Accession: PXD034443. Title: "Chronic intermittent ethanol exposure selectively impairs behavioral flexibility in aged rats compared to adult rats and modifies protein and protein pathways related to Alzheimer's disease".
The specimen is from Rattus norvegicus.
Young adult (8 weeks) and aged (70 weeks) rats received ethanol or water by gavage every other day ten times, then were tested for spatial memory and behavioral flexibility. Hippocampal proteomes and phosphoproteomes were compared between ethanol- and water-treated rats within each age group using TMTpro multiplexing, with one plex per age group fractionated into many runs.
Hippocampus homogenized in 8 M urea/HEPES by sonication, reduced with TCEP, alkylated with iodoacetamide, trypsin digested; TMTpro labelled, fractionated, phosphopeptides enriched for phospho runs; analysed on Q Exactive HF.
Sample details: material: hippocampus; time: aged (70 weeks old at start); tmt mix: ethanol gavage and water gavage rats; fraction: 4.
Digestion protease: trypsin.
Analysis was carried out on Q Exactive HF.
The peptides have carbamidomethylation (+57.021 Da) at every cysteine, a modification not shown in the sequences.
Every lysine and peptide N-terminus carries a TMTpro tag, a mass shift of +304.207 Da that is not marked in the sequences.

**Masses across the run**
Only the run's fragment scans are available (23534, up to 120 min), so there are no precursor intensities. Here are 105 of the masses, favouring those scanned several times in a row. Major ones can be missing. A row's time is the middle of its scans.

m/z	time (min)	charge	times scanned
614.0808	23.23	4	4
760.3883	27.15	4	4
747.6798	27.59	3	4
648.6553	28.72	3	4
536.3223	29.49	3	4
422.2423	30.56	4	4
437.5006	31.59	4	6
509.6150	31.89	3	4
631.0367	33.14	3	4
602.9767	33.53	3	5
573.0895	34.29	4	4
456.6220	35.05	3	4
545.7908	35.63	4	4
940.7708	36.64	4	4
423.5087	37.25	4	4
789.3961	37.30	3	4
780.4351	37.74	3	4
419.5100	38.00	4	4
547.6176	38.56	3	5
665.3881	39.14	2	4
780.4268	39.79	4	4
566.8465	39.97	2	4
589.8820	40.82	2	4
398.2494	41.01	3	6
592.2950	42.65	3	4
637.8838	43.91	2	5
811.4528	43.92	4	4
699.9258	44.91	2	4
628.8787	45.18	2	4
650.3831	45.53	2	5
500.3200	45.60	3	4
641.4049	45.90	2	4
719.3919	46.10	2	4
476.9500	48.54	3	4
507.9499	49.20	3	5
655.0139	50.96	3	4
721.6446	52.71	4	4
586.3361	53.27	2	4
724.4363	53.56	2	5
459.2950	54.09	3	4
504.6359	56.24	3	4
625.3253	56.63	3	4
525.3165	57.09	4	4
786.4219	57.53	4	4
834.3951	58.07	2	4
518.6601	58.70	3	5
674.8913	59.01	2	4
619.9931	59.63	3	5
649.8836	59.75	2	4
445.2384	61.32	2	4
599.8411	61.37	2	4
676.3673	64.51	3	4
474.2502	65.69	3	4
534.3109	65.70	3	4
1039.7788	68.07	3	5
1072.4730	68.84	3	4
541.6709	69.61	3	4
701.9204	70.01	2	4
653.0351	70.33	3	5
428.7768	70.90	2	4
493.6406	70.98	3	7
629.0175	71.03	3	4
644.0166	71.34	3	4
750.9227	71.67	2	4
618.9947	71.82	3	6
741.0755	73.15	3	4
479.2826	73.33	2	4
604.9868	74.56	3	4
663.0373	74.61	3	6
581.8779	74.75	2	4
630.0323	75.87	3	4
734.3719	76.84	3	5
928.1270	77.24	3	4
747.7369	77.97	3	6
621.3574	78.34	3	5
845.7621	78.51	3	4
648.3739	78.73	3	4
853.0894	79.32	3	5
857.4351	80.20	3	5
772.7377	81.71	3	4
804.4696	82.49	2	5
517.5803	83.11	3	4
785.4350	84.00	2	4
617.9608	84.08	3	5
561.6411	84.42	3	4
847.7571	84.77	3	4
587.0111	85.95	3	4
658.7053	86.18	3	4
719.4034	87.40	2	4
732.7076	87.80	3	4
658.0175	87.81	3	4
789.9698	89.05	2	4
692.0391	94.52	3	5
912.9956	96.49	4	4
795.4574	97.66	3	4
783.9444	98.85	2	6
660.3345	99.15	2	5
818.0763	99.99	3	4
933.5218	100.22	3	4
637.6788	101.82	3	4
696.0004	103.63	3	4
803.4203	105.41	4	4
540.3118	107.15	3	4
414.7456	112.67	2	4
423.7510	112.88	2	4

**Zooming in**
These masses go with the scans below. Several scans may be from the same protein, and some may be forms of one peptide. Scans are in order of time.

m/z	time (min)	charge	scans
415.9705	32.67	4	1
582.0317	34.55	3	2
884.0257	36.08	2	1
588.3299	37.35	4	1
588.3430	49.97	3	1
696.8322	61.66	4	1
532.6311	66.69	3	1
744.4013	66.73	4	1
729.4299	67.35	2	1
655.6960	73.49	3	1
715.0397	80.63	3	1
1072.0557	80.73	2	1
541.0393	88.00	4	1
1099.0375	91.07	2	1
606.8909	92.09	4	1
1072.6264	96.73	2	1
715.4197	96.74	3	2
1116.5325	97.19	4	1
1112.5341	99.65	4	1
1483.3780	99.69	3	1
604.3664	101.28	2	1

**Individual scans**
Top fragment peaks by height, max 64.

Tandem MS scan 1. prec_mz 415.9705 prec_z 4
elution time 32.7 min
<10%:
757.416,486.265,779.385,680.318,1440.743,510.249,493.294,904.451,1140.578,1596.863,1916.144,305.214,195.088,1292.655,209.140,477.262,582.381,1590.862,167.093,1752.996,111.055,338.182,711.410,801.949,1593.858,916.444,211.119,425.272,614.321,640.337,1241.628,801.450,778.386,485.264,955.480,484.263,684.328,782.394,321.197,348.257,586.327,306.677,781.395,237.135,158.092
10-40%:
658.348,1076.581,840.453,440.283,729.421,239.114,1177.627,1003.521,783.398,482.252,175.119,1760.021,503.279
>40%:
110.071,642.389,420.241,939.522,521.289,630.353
Proposed peptide: unknown

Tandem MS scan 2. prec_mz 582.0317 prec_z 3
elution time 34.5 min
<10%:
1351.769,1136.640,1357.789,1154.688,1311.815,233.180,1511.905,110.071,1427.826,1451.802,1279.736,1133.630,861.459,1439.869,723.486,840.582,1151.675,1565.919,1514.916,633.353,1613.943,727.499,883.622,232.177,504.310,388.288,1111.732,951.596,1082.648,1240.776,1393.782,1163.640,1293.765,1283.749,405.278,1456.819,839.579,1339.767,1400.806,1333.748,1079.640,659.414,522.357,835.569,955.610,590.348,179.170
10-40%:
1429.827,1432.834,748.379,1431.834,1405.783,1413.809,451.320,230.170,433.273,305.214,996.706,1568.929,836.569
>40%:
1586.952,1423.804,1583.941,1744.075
Proposed peptide: QAEDIKK, probability 0.90
Assignments: {"1744.075": "parent+", "748.379": "b4+", "451.320": "y1+", "433.273": "b1+", "305.214": "whole tag", "996.706": "y3+", "1311.815": "y6+", "861.459": "b5+", "633.353": "b3+", "883.622": "y2+", "504.310": "b2+", "1111.732": "y4+", "1240.776": "y5+", "1293.765": "b6+", "405.278": "a1+"}

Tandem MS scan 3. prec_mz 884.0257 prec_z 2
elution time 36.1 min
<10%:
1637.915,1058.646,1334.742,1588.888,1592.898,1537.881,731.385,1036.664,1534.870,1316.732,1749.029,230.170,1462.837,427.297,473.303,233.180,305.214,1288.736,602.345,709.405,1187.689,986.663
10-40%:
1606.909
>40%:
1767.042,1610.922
Proposed peptide: ALKDEEK and a sodium ion in place of a proton (+21.982 Da), position not fixed by the fragments, probability 0.40
Assignments: {"1767.042": "parent+", "731.385": "y3+", "1036.664": "b4+", "1316.732": "b6+", "305.214": "whole tag", "1288.736": "a6+", "602.345": "y2+"}

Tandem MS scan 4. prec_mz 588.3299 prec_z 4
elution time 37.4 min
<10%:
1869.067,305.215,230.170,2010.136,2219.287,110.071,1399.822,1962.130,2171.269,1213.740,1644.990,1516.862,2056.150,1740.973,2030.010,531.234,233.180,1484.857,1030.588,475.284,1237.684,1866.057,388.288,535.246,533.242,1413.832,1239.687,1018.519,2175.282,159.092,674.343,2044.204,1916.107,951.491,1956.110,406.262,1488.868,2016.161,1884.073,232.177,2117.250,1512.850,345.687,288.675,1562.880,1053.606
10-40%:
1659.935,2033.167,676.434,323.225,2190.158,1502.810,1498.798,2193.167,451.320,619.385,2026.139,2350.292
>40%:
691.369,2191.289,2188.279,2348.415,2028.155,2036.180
Proposed peptide: RDDPYWSENKK, probability 0.99
Assignments: {"691.369": "b3+", "1659.935": "y8+", "451.320": "y1+", "2350.292": "parent+", "305.215": "whole tag", "1399.822": "y6+", "1213.740": "y5+", "159.092": "immonium W", "674.343": "b3-NH3+", "951.491": "b5+", "288.675": "b2++", "1562.880": "y7+"}

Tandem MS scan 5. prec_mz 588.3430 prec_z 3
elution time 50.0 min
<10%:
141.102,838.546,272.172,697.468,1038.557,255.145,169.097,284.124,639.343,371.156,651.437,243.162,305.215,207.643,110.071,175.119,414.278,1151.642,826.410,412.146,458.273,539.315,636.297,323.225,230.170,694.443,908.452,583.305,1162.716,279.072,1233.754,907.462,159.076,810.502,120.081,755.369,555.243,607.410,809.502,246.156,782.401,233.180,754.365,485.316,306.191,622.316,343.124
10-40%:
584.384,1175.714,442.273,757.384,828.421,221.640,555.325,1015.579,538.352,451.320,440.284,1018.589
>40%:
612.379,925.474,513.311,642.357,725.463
Proposed peptide: HAVLLPADSPSVPR, probability 0.99
Assignments: {"612.379": "b3+", "925.474": "y9+", "513.311": "b2+", "642.357": "y6+", "725.463": "b4+", "584.384": "a3+", "442.273": "b1+", "757.384": "y7+", "828.421": "y8+", "221.640": "b1++", "555.325": "y5+", "141.102": "int. PA-CO", "838.546": "b5+", "272.172": "y2+", "697.468": "a4+", "1038.557": "y10+", "255.145": "y2-NH3+", "169.097": "int. PA", "284.124": "int. PAD", "371.156": "int. PADS", "305.215": "whole tag", "110.071": "immonium H", "175.119": "y1+", "414.278": "a1+", "1151.642": "y11+", "458.273": "y4+", "908.452": "y9-NH3+", "907.462": "y9-H2O+", "555.243": "int. PADSPS", "485.316": "a2+"}

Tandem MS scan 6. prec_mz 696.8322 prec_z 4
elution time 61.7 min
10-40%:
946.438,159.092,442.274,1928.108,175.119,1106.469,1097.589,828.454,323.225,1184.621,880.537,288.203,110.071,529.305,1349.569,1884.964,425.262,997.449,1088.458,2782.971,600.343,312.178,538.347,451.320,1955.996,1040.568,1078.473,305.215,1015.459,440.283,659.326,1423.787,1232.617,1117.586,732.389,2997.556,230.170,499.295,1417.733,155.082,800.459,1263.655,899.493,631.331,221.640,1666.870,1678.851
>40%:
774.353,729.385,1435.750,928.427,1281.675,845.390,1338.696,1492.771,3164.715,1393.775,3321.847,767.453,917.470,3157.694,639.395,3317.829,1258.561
Proposed peptide: HGCDATCWGPGPSGCLQTLLHR, probability 0.99
Assignments: {"774.353": "b4+", "1435.750": "y13+", "928.427": "b6-H2O+", "1281.675": "y11+", "845.390": "b5+", "1338.696": "y12+", "1492.771": "y14+", "767.453": "y6+", "639.395": "y5+", "946.438": "b6+", "159.092": "immonium W", "442.274": "b1+", "175.119": "y1+", "1106.469": "b7+", "1097.589": "y9+", "1184.621": "y10+", "880.537": "y7+", "110.071": "immonium H", "1349.569": "b9+", "425.262": "y3+", "1088.458": "b7-H2O+", "312.178": "y2+", "538.347": "y4+", "1040.568": "y8+", "1078.473": "a7+", "305.215": "whole tag", "659.326": "b3+", "499.295": "b2+", "1417.733": "y13-H2O+", "155.082": "int. GP", "1263.655": "y11-H2O+", "631.331": "a3+", "221.640": "b1++", "1678.851": "y15+"}

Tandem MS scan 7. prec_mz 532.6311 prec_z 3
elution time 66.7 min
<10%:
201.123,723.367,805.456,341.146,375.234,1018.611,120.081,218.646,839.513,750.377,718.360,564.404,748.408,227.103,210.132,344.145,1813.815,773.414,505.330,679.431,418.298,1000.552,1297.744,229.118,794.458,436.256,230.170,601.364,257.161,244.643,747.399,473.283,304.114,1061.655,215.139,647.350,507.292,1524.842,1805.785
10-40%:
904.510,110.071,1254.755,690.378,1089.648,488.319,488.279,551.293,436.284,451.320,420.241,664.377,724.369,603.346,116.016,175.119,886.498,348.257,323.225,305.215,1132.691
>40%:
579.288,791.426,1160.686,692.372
Proposed peptide: NCLLTSDLTVR, probability 0.99
Assignments: {"579.288": "b2+", "791.426": "y7+", "692.372": "b3+", "904.510": "y8+", "690.378": "y6+", "488.319": "y4+", "551.293": "a2+", "664.377": "a3+", "603.346": "y5+", "175.119": "y1+", "886.498": "y8-H2O+", "305.215": "whole tag", "201.123": "int. TV", "805.456": "b4+", "375.234": "y3+", "773.414": "y7-H2O+", "229.118": "int. DL", "257.161": "y2-NH3+", "304.114": "int. TSD", "215.139": "int. LT"}

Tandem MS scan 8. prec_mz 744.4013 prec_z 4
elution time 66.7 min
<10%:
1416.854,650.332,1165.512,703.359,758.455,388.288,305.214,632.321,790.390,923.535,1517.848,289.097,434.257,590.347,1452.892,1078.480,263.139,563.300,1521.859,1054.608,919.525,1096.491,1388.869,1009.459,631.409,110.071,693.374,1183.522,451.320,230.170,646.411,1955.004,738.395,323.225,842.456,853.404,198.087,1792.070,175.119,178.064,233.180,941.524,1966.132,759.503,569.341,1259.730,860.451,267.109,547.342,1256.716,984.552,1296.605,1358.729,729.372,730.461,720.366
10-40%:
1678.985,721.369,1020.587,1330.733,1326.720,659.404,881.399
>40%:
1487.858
Proposed peptide: EESACQSSLPEKPPMKPF, probability 0.99
Assignments: {"1678.985": "y9+", "721.369": "b4+", "1020.587": "y6+", "659.404": "int. PEK", "881.399": "b5+", "650.332": "b3+", "1165.512": "b8-H2O+", "703.359": "b4-H2O+", "758.455": "int. KPPM", "305.214": "whole tag", "632.321": "b3-H2O+", "923.535": "y5+", "434.257": "b1+", "1452.892": "y7+", "1078.480": "b7-H2O+", "263.139": "y2+", "563.300": "b2+", "1096.491": "b7+", "1009.459": "b6+", "693.374": "a4+", "1183.522": "b8+", "1955.004": "b12+", "853.404": "a5+", "1792.070": "y10+", "1966.132": "y12+", "984.552": "int. PEKPPM", "1296.605": "b9+"}

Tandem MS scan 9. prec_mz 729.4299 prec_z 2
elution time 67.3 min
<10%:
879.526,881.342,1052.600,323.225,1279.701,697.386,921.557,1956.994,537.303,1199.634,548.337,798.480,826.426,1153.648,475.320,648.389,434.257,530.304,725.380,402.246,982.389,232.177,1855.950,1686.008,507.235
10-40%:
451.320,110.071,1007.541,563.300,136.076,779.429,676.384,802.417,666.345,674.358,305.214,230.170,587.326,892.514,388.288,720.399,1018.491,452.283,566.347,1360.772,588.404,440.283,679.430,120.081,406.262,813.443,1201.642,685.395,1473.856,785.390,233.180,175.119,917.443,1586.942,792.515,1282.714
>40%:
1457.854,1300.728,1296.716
Proposed peptide: TMELLDK, probability 0.99
Assignments: {"1457.854": "parent+", "451.320": "y1+", "1007.541": "b6+", "779.429": "b4+", "666.345": "b3+", "305.214": "whole tag", "892.514": "b5+", "566.347": "y2+", "679.430": "y3+", "406.262": "b1+", "792.515": "y4+", "1052.600": "y6+", "921.557": "y5+", "537.303": "b2+", "548.337": "y2-H2O+"}

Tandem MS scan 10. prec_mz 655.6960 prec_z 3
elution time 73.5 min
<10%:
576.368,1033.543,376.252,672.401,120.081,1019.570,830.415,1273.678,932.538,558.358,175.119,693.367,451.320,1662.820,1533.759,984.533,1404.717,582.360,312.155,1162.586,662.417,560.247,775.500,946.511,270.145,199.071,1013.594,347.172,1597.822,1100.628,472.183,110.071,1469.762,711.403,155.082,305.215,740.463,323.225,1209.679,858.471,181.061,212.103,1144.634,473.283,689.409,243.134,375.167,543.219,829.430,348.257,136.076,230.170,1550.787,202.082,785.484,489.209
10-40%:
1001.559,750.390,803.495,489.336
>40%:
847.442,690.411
Proposed peptide: ALSNLESVPGGYNALR, probability 0.99
Assignments: {"847.442": "y8+", "690.411": "b4+", "1001.559": "b7-H2O+", "750.390": "y7+", "803.495": "b5+", "489.336": "b2+", "576.368": "b3+", "1033.543": "y10+", "376.252": "b1+", "672.401": "b4-H2O+", "1019.570": "b7+", "830.415": "y8-NH3+", "932.538": "b6+", "558.358": "b3-H2O+", "175.119": "y1+", "693.367": "y6+", "1162.586": "y11+", "662.417": "a4+", "560.247": "int. PGGYNA", "775.500": "a5+", "946.511": "y9+", "1100.628": "b8-H2O+", "155.082": "int. PG", "305.215": "whole tag", "212.103": "int. PGG", "473.283": "y4+", "243.134": "int. LE", "375.167": "int. PGGY", "348.257": "a1+", "136.076": "immonium Y", "202.082": "int. SN", "785.484": "b5-H2O+", "489.209": "int. PGGYN"}

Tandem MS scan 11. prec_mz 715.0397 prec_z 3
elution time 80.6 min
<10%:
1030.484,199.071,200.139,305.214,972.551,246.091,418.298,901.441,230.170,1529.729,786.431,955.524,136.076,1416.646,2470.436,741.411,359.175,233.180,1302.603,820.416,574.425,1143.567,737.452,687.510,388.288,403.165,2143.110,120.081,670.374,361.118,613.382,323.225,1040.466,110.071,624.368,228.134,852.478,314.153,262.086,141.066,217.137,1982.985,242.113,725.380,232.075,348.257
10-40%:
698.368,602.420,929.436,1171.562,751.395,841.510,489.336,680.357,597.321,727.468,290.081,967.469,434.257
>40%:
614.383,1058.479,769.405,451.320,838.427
Proposed peptide: EYTACELMNIYK, probability 0.99
Assignments: {"614.383": "y2+", "1058.479": "b6+", "769.405": "b4+", "451.320": "y1+", "698.368": "b3+", "929.436": "b5+", "1171.562": "b7+", "751.395": "b4-H2O+", "841.510": "y4+", "680.357": "b3-H2O+", "597.321": "b2+", "727.468": "y3+", "290.081": "int. CE", "434.257": "b1+", "1030.484": "a6+", "200.139": "int. NI-CO", "305.214": "whole tag", "972.551": "y5+", "246.091": "int. MN", "901.441": "a5+", "1529.729": "b10+", "955.524": "y5-NH3+", "136.076": "immonium Y", "1416.646": "b9+", "741.411": "a4+", "359.175": "int. LMN", "1302.603": "b8+", "1143.567": "a7+", "403.165": "int. CEL", "2143.110": "parent+", "670.374": "a3+", "361.118": "int. ACE", "1040.466": "b6-H2O+", "228.134": "int. NI", "262.086": "int. CE-CO", "232.075": "int. AC"}

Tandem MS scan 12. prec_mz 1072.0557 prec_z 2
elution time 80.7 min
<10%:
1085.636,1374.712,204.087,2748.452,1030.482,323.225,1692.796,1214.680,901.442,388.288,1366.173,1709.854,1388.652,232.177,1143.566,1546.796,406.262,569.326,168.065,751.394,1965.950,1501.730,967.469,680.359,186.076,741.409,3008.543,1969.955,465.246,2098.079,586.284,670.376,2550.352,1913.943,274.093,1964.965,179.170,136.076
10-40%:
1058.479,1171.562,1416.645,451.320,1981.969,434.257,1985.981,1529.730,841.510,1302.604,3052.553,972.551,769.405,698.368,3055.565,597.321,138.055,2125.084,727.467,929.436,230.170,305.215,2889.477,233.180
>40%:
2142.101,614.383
The same neutral mass as scan 11, in a different charge state and at about the same time. Recurring here: that scan's b8+, b9+, b10+, y1+, y2+, y3+, y4+ and y5+.
Proposed peptide: EYTACELMNIYK, probability 0.99
Assignments: {"614.383": "y2+", "1058.479": "b6+", "1171.562": "b7+", "1416.645": "b9+", "451.320": "y1+", "434.257": "b1+", "1529.730": "b10+", "841.510": "y4+", "1302.604": "b8+", "972.551": "y5+", "769.405": "b4+", "698.368": "b3+", "597.321": "b2+", "727.467": "y3+", "929.436": "b5+", "305.215": "whole tag", "1085.636": "y6+", "1374.712": "y8+", "1030.482": "a6+", "1692.796": "b11+", "1214.680": "y7+", "901.442": "a5+", "1709.854": "y11+", "1388.652": "a9+", "1143.566": "a7+", "1546.796": "y10+", "406.262": "a1+", "569.326": "a2+", "751.394": "b4-H2O+", "1501.730": "a10+", "680.359": "b3-H2O+", "741.409": "a4+", "670.376": "a3+", "136.076": "immonium Y"}

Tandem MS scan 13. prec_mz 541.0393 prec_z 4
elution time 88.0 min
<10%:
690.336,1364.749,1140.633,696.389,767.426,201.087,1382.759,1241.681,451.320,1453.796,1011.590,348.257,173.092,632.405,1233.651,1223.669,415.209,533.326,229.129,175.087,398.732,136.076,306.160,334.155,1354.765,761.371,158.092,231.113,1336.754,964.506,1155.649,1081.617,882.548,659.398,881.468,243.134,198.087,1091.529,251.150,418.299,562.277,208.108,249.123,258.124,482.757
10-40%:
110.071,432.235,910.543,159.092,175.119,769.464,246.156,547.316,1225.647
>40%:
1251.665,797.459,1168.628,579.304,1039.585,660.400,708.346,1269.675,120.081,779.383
Proposed peptide: GANLHLEETLAEFWAR, probability 0.99
Assignments: {"1251.665": "b9-H2O+", "797.459": "b5+", "1168.628": "b8+", "579.304": "y4+", "1039.585": "b7+", "660.400": "b4+", "708.346": "y5+", "1269.675": "b9+", "120.081": "immonium F", "779.383": "y6+", "110.071": "immonium H", "432.235": "y3+", "910.543": "b6+", "159.092": "immonium W", "175.119": "y1+", "769.464": "a5+", "246.156": "y2+", "547.316": "b3+", "690.336": "y5-H2O+", "1364.749": "b10-H2O+", "1140.633": "a8+", "201.087": "int. AE", "1382.759": "b10+", "1241.681": "a9+", "1453.796": "b11+", "1011.590": "a7+", "173.092": "int. AE-CO", "632.405": "a4+", "415.209": "y3-NH3+", "229.129": "y2-NH3+", "306.160": "int. FW-CO", "334.155": "int. FW", "1354.765": "a10+", "761.371": "y6-H2O+", "158.092": "y1-NH3+", "882.548": "a6+", "243.134": "int. LE", "251.150": "int. LH", "562.277": "y4-NH3+", "208.108": "y3-NH3++", "258.124": "int. WA"}

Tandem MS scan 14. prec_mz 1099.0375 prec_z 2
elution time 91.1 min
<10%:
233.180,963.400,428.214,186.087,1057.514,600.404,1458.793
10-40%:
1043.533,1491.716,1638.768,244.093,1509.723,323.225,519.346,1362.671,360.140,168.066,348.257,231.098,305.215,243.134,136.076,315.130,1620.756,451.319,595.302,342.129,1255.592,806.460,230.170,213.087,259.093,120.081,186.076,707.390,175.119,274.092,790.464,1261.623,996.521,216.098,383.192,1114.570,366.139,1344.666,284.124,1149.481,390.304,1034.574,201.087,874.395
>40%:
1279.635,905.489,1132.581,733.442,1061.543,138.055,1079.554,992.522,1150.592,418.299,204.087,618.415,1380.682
Proposed peptide: ITVN[Deamidated]GDSSAETEELANEI, probability 0.99
Assignments: {"1279.635": "b10+", "905.489": "b6+", "1132.581": "b9-H2O+", "733.442": "b4+", "1061.543": "b8-H2O+", "1079.554": "b8+", "992.522": "b7+", "1150.592": "b9+", "418.299": "b1+", "618.415": "b3+", "1380.682": "b11+", "1491.716": "b12-H2O+", "1638.768": "b13+", "244.093": "int. NE", "1509.723": "b12+", "519.346": "b2+", "1362.671": "b11-H2O+", "360.140": "int. ETE", "231.098": "int. ET", "305.215": "whole tag", "243.134": "y2-H2O+", "315.130": "int. ANE", "1620.756": "b13-H2O+", "342.129": "int. ETE-H2O", "213.087": "int. ET-H2O", "259.093": "int. EE", "790.464": "b5+", "1261.623": "b10-H2O+", "216.098": "int. NE-CO", "390.304": "a1+", "201.087": "int. AE", "428.214": "y4-H2O+", "186.087": "int. AN", "600.404": "b3-H2O+"}

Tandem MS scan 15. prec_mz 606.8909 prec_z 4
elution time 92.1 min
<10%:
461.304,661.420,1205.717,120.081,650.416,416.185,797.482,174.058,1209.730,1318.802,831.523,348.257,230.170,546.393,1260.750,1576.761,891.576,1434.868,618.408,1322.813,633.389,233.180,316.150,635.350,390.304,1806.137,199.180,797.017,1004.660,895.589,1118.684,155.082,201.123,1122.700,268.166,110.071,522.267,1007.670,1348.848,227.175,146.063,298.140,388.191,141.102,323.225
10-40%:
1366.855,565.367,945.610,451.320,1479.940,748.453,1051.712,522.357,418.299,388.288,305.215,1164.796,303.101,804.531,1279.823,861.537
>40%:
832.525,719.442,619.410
Proposed peptide: IFPGLILSDIKPAK, probability 0.99
Assignments: {"832.525": "b5+", "719.442": "b4+", "619.410": "y3+", "1366.855": "y7+", "565.367": "b2+", "945.610": "b6+", "451.320": "y1+", "1479.940": "y8+", "748.453": "int. SDIK", "1051.712": "y4+", "522.357": "y2+", "418.299": "b1+", "305.215": "whole tag", "1164.796": "y5+", "804.531": "a5+", "1279.823": "y6+", "661.420": "int. DIK", "120.081": "immonium F", "546.393": "int. IK", "1260.750": "b9+", "316.150": "int. LSD", "390.304": "a1+", "1806.137": "b11+", "199.180": "int. LI-CO", "797.017": "y9++", "155.082": "int. PG", "201.123": "int. LS", "268.166": "int. PGL", "1348.848": "y7-H2O+", "227.175": "int. LI", "298.140": "int. LSD-H2O"}

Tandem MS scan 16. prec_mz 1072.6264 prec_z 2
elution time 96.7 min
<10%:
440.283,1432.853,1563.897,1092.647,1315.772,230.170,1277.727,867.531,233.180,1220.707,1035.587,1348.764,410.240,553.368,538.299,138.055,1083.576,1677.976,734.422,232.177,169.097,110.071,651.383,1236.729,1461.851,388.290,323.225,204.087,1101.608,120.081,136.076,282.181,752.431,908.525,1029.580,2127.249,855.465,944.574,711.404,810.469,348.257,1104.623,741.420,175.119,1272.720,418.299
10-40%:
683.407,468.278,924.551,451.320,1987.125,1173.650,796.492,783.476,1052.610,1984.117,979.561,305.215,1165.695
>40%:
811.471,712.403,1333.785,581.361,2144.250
Proposed peptide: YLMVPALQGALTMK, probability 0.99
Assignments: {"811.471": "b4+", "712.403": "b3+", "1333.785": "y10+", "581.361": "b2+", "2144.250": "parent+", "683.407": "y3+", "468.278": "b1+", "924.551": "y6+", "451.320": "y1+", "796.492": "y4+", "783.476": "a4+", "1052.610": "y7+", "979.561": "b6+", "305.215": "whole tag", "1165.695": "y8+", "440.283": "a1+", "1432.853": "y11+", "1563.897": "y12+", "1092.647": "b7+", "1315.772": "y10-H2O+", "1277.727": "b9+", "867.531": "y5+", "1220.707": "b8+", "1035.587": "y7-NH3+", "1348.764": "b10+", "410.240": "int. PALQ", "553.368": "a2+", "538.299": "int. PALQGA", "169.097": "int. PA", "1236.729": "y9+", "1461.851": "b11+", "136.076": "immonium Y", "282.181": "int. PAL", "908.525": "b5+"}

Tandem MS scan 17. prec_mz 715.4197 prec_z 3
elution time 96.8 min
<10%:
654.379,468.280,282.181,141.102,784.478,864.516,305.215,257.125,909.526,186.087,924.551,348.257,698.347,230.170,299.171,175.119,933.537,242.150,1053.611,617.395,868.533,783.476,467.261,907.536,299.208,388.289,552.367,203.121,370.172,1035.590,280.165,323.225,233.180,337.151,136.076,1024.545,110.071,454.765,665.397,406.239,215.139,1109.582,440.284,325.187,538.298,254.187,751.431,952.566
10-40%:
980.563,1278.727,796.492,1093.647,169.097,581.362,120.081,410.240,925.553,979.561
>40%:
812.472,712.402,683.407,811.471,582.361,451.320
Same neutral mass as scan 16, in a different charge state and at about the same time. Recurring here: scan 16's b2+, b3+, b4+, b6+, y1+, y3+, y4+ and y6+.
Proposed peptide: YLMVPALQGALTMK, probability 0.99
Assignments: {"712.402": "b3+", "683.407": "y3+", "811.471": "b4+", "582.361": "y2+", "451.320": "y1+", "796.492": "y4+", "169.097": "int. PA", "581.362": "b2+", "410.240": "int. PALQ", "979.561": "b6+", "468.280": "b1+", "282.181": "int. PAL", "141.102": "int. PA-CO", "305.215": "whole tag", "257.125": "int. QGA", "186.087": "int. QG", "924.551": "y6+", "299.171": "int. LQG", "242.150": "int. LQ", "783.476": "a4+", "467.261": "int. PALQG", "1035.590": "y7-NH3+", "136.076": "immonium Y", "665.397": "y3-H2O+", "215.139": "int. LT", "440.284": "a1+", "538.298": "int. PALQGA"}

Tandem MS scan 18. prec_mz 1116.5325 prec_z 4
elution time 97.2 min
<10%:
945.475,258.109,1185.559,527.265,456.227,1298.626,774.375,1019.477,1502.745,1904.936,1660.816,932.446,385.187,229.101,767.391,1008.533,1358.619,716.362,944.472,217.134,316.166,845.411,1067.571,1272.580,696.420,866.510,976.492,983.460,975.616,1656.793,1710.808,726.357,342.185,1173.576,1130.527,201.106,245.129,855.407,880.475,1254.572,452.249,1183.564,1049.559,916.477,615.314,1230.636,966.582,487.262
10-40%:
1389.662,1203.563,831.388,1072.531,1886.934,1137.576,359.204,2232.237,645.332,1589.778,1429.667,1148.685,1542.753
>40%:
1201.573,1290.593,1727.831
Proposed peptide: M[Oxidation]YTDIQEPMLNAAQEQFGGNPFASLVSSPSSAEGTQPSR, probability 0.98
Assignments: {"1201.573": "b7+", "1290.593": "y13+", "1727.831": "b12+", "1389.662": "y14+", "1203.563": "y12+", "831.388": "b4+", "1072.531": "b6+", "1886.934": "y19-H2O+", "1137.576": "b7-CH4SO+", "359.204": "y3+", "645.332": "y6+", "1589.778": "y16+", "1429.667": "b9+", "1542.753": "b10+", "258.109": "int. QE", "1185.559": "y12-H2O+", "527.265": "int. PMLNA", "456.227": "int. PMLN", "1298.626": "b8+", "774.375": "y7+", "1019.477": "y10+", "1502.745": "y15+", "1904.936": "y19+", "1660.816": "y17+", "932.446": "y9+", "229.101": "int. PM", "767.391": "b4-CH4SO+", "1008.533": "b6-CH4SO+", "716.362": "b3+", "944.472": "b5+", "217.134": "int. PF-CO", "316.166": "int. PFA", "845.411": "y8+", "1272.580": "y13-H2O+", "1656.793": "b11+", "1710.808": "b12-NH3+", "342.185": "int. PML", "1173.576": "a7+", "201.106": "int. PM-CO", "245.129": "int. PF", "880.475": "b5-CH4SO+", "452.249": "b1+", "1183.564": "b7-H2O+", "916.477": "a5+", "615.314": "b2+", "487.262": "y4+"}

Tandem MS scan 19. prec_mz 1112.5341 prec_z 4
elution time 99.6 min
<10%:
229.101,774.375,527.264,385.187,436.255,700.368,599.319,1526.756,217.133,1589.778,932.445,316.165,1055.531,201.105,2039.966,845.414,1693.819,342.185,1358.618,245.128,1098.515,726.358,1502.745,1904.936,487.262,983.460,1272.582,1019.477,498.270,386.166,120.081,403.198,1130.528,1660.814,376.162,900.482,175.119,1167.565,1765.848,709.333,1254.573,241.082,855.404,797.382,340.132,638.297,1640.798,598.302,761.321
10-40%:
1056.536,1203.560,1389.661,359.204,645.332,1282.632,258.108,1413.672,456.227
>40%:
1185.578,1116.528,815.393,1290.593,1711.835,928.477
Relative to scan 18, this peptide measures about 15.99 Da lighter. The peaks in common include that scan's y10+, y12+, y13+, y14+, y15+, y16+, y17+ and y19+. Shifted by that mass: that scan's b1+ to 436.255, b2+ to 599.319, b3+ to 700.368, b4+ to 815.393, b5+ to 928.477.
Proposed peptide: MYTDIQEPMLNAAQEQFGGNPFASLVSSPSSAEGTQPSR, probability 0.99
Assignments: {"1185.578": "b7+", "1116.528": "y11+", "815.393": "b4+", "1290.593": "y13+", "1711.835": "b12+", "928.477": "b5+", "1056.536": "b6+", "1203.560": "y12+", "1389.661": "y14+", "359.204": "y3+", "645.332": "y6+", "1282.632": "b8+", "258.108": "int. QE", "1413.672": "b9+", "456.227": "int. PMLN", "229.101": "int. PM", "774.375": "y7+", "527.264": "int. PMLNA", "436.255": "b1+", "700.368": "b3+", "599.319": "b2+", "1526.756": "b10+", "217.133": "int. PF-CO", "1589.778": "y16+", "932.445": "y9+", "316.165": "int. PFA", "201.105": "int. PM-CO", "2039.966": "b15+", "845.414": "y8+", "1693.819": "b12-H2O+", "342.185": "int. PML", "245.128": "int. PF", "1098.515": "y11-H2O+", "1502.745": "y15+", "1904.936": "y19+", "487.262": "y4+", "1272.582": "y13-H2O+", "1019.477": "y10+", "386.166": "int. QEQ", "120.081": "immonium F", "403.198": "int. PFAS", "1660.814": "y17+", "376.162": "int. FGGN", "900.482": "a5+", "175.119": "y1+", "1167.565": "b7-H2O+", "1765.848": "b13-NH3+", "797.382": "b4-H2O+", "1640.798": "b11+", "598.302": "int. PMLNAA"}

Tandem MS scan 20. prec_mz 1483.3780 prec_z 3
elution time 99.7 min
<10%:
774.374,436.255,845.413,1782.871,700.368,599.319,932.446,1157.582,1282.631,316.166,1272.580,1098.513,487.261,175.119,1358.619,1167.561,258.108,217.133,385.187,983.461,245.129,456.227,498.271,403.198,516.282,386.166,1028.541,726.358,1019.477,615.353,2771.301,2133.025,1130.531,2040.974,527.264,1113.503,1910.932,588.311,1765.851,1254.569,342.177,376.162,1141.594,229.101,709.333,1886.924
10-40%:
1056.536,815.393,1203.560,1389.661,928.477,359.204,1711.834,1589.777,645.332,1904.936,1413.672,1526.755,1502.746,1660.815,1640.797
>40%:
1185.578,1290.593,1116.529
Proposed peptide: MYTDIQEPMLNAAQEQFGGNPFASLVSSPSSAEGTQPSR with an M+1 precursor, probability 0.99
Assignments: {"1185.578": "b7+", "1290.593": "y13+", "1116.529": "y11+", "1056.536": "b6+", "815.393": "b4+", "1203.560": "y12+", "1389.661": "y14+", "928.477": "b5+", "359.204": "y3+", "1711.834": "b12+", "1589.777": "y16+", "645.332": "y6+", "1904.936": "y19+", "1413.672": "b9+", "1526.755": "b10+", "1502.746": "y15+", "1660.815": "y17+", "1640.797": "b11+", "774.374": "y7+", "436.255": "b1+", "845.413": "y8+", "1782.871": "b13+", "700.368": "b3+", "599.319": "b2+", "932.446": "y9+", "1157.582": "a7+", "1282.631": "b8+", "316.166": "int. PFA", "1272.580": "y13-H2O+", "1098.513": "y11-H2O+", "487.261": "y4+", "175.119": "y1+", "1167.561": "b7-H2O+", "258.108": "int. QE", "217.133": "int. PF-CO", "245.129": "int. PF", "456.227": "int. PMLN", "403.198": "int. PFAS", "516.282": "int. PFASL", "386.166": "int. QEQ", "1028.541": "a6+", "1019.477": "y10+", "615.353": "int. PFASLV", "2133.025": "y22+", "527.264": "int. PMLNA", "1910.932": "b14+", "588.311": "y5+", "1765.851": "b13-NH3+", "342.177": "y3-NH3+", "376.162": "int. FGGN", "229.101": "int. PM", "1886.924": "y19-H2O+"}

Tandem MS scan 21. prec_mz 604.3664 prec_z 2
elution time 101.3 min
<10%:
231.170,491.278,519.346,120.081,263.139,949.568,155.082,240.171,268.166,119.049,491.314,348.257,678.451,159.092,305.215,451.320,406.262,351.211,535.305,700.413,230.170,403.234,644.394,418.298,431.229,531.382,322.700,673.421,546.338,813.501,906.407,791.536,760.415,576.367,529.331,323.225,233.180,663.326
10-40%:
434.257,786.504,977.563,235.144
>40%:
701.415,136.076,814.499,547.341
Proposed peptide: EIPGIYVL, probability 0.98
Assignments: {"701.415": "b4+", "136.076": "immonium Y", "814.499": "b5+", "547.341": "b2+", "434.257": "b1+", "786.504": "a5+", "977.563": "b6+", "235.144": "int. YV-CO", "231.170": "y2+", "519.346": "a2+", "263.139": "int. YV", "949.568": "a6+", "155.082": "int. PG", "268.166": "int. IPG", "305.215": "whole tag", "406.262": "a1+", "644.394": "b3+", "431.229": "int. PGIY", "673.421": "a4+", "529.331": "b2-H2O+"}

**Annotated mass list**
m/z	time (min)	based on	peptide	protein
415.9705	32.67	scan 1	unassigned	-
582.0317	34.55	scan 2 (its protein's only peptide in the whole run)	QAEDIKK	Camk1d (rests on one peptide)
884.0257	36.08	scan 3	ALKDEEK with a sodium ion in place of a proton (+21.982 Da) (unlocalised) (only a guess)	Tpm3, if the peptide is right
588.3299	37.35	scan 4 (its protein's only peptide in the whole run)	RDDPYWSENKK	Sltm (rests on one peptide)
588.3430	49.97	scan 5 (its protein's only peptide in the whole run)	HAVLLPADSPSVPR	Sema4a (rests on one peptide)
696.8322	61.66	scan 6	HGCDATCWGPGPSGCLQTLLHR	Ankfy1
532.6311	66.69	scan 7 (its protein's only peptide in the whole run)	NCLLTSDLTVR	Lmtk3 (rests on one peptide)
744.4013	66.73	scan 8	EESACQSSLPEKPPMKPF	Igbp1
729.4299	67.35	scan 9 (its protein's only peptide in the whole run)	TMELLDK	Slc13a5 (rests on one peptide)
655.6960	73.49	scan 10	ALSNLESVPGGYNALR	a variant or close relative of Ubqln1
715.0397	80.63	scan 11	EYTACELMNIYK	Farsb
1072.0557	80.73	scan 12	EYTACELMNIYK	Farsb
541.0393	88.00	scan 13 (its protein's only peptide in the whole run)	GANLHLEETLAEFWAR	Gpc1 (rests on one peptide)
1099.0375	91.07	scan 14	ITVN[Deamidated]GDSSAETEELANEI	Naa15
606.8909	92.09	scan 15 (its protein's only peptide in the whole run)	IFPGLILSDIKPAK	Adcy1 (rests on one peptide)
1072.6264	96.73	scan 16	YLMVPALQGALTMK	Igbp1
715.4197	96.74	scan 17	YLMVPALQGALTMK	Igbp1
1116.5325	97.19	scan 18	M[Oxidation]YTDIQEPMLNAAQEQFGGNPFASLVSSPSSAEGTQPSR	Ubqln1
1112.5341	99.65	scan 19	MYTDIQEPMLNAAQEQFGGNPFASLVSSPSSAEGTQPSR	Ubqln1
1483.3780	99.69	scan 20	MYTDIQEPMLNAAQEQFGGNPFASLVSSPSSAEGTQPSR with an M+1 precursor	Ubqln1
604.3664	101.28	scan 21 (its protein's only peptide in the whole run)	EIPGIYVL	Ppt1 (rests on one peptide)

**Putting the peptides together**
- Scans 8, 16 and 17: 2 peptides of Immunoglobulin-binding protein 1 (Igbp1, O08836). These scans cover residues 79-92 and 227-244 of its 340 residues.
- Scans 10, 18, 19 and 20: 2 peptides of Ubiquilin 1, isoform CRA_b (Ubqln1, A6KAL1) or of its close relatives.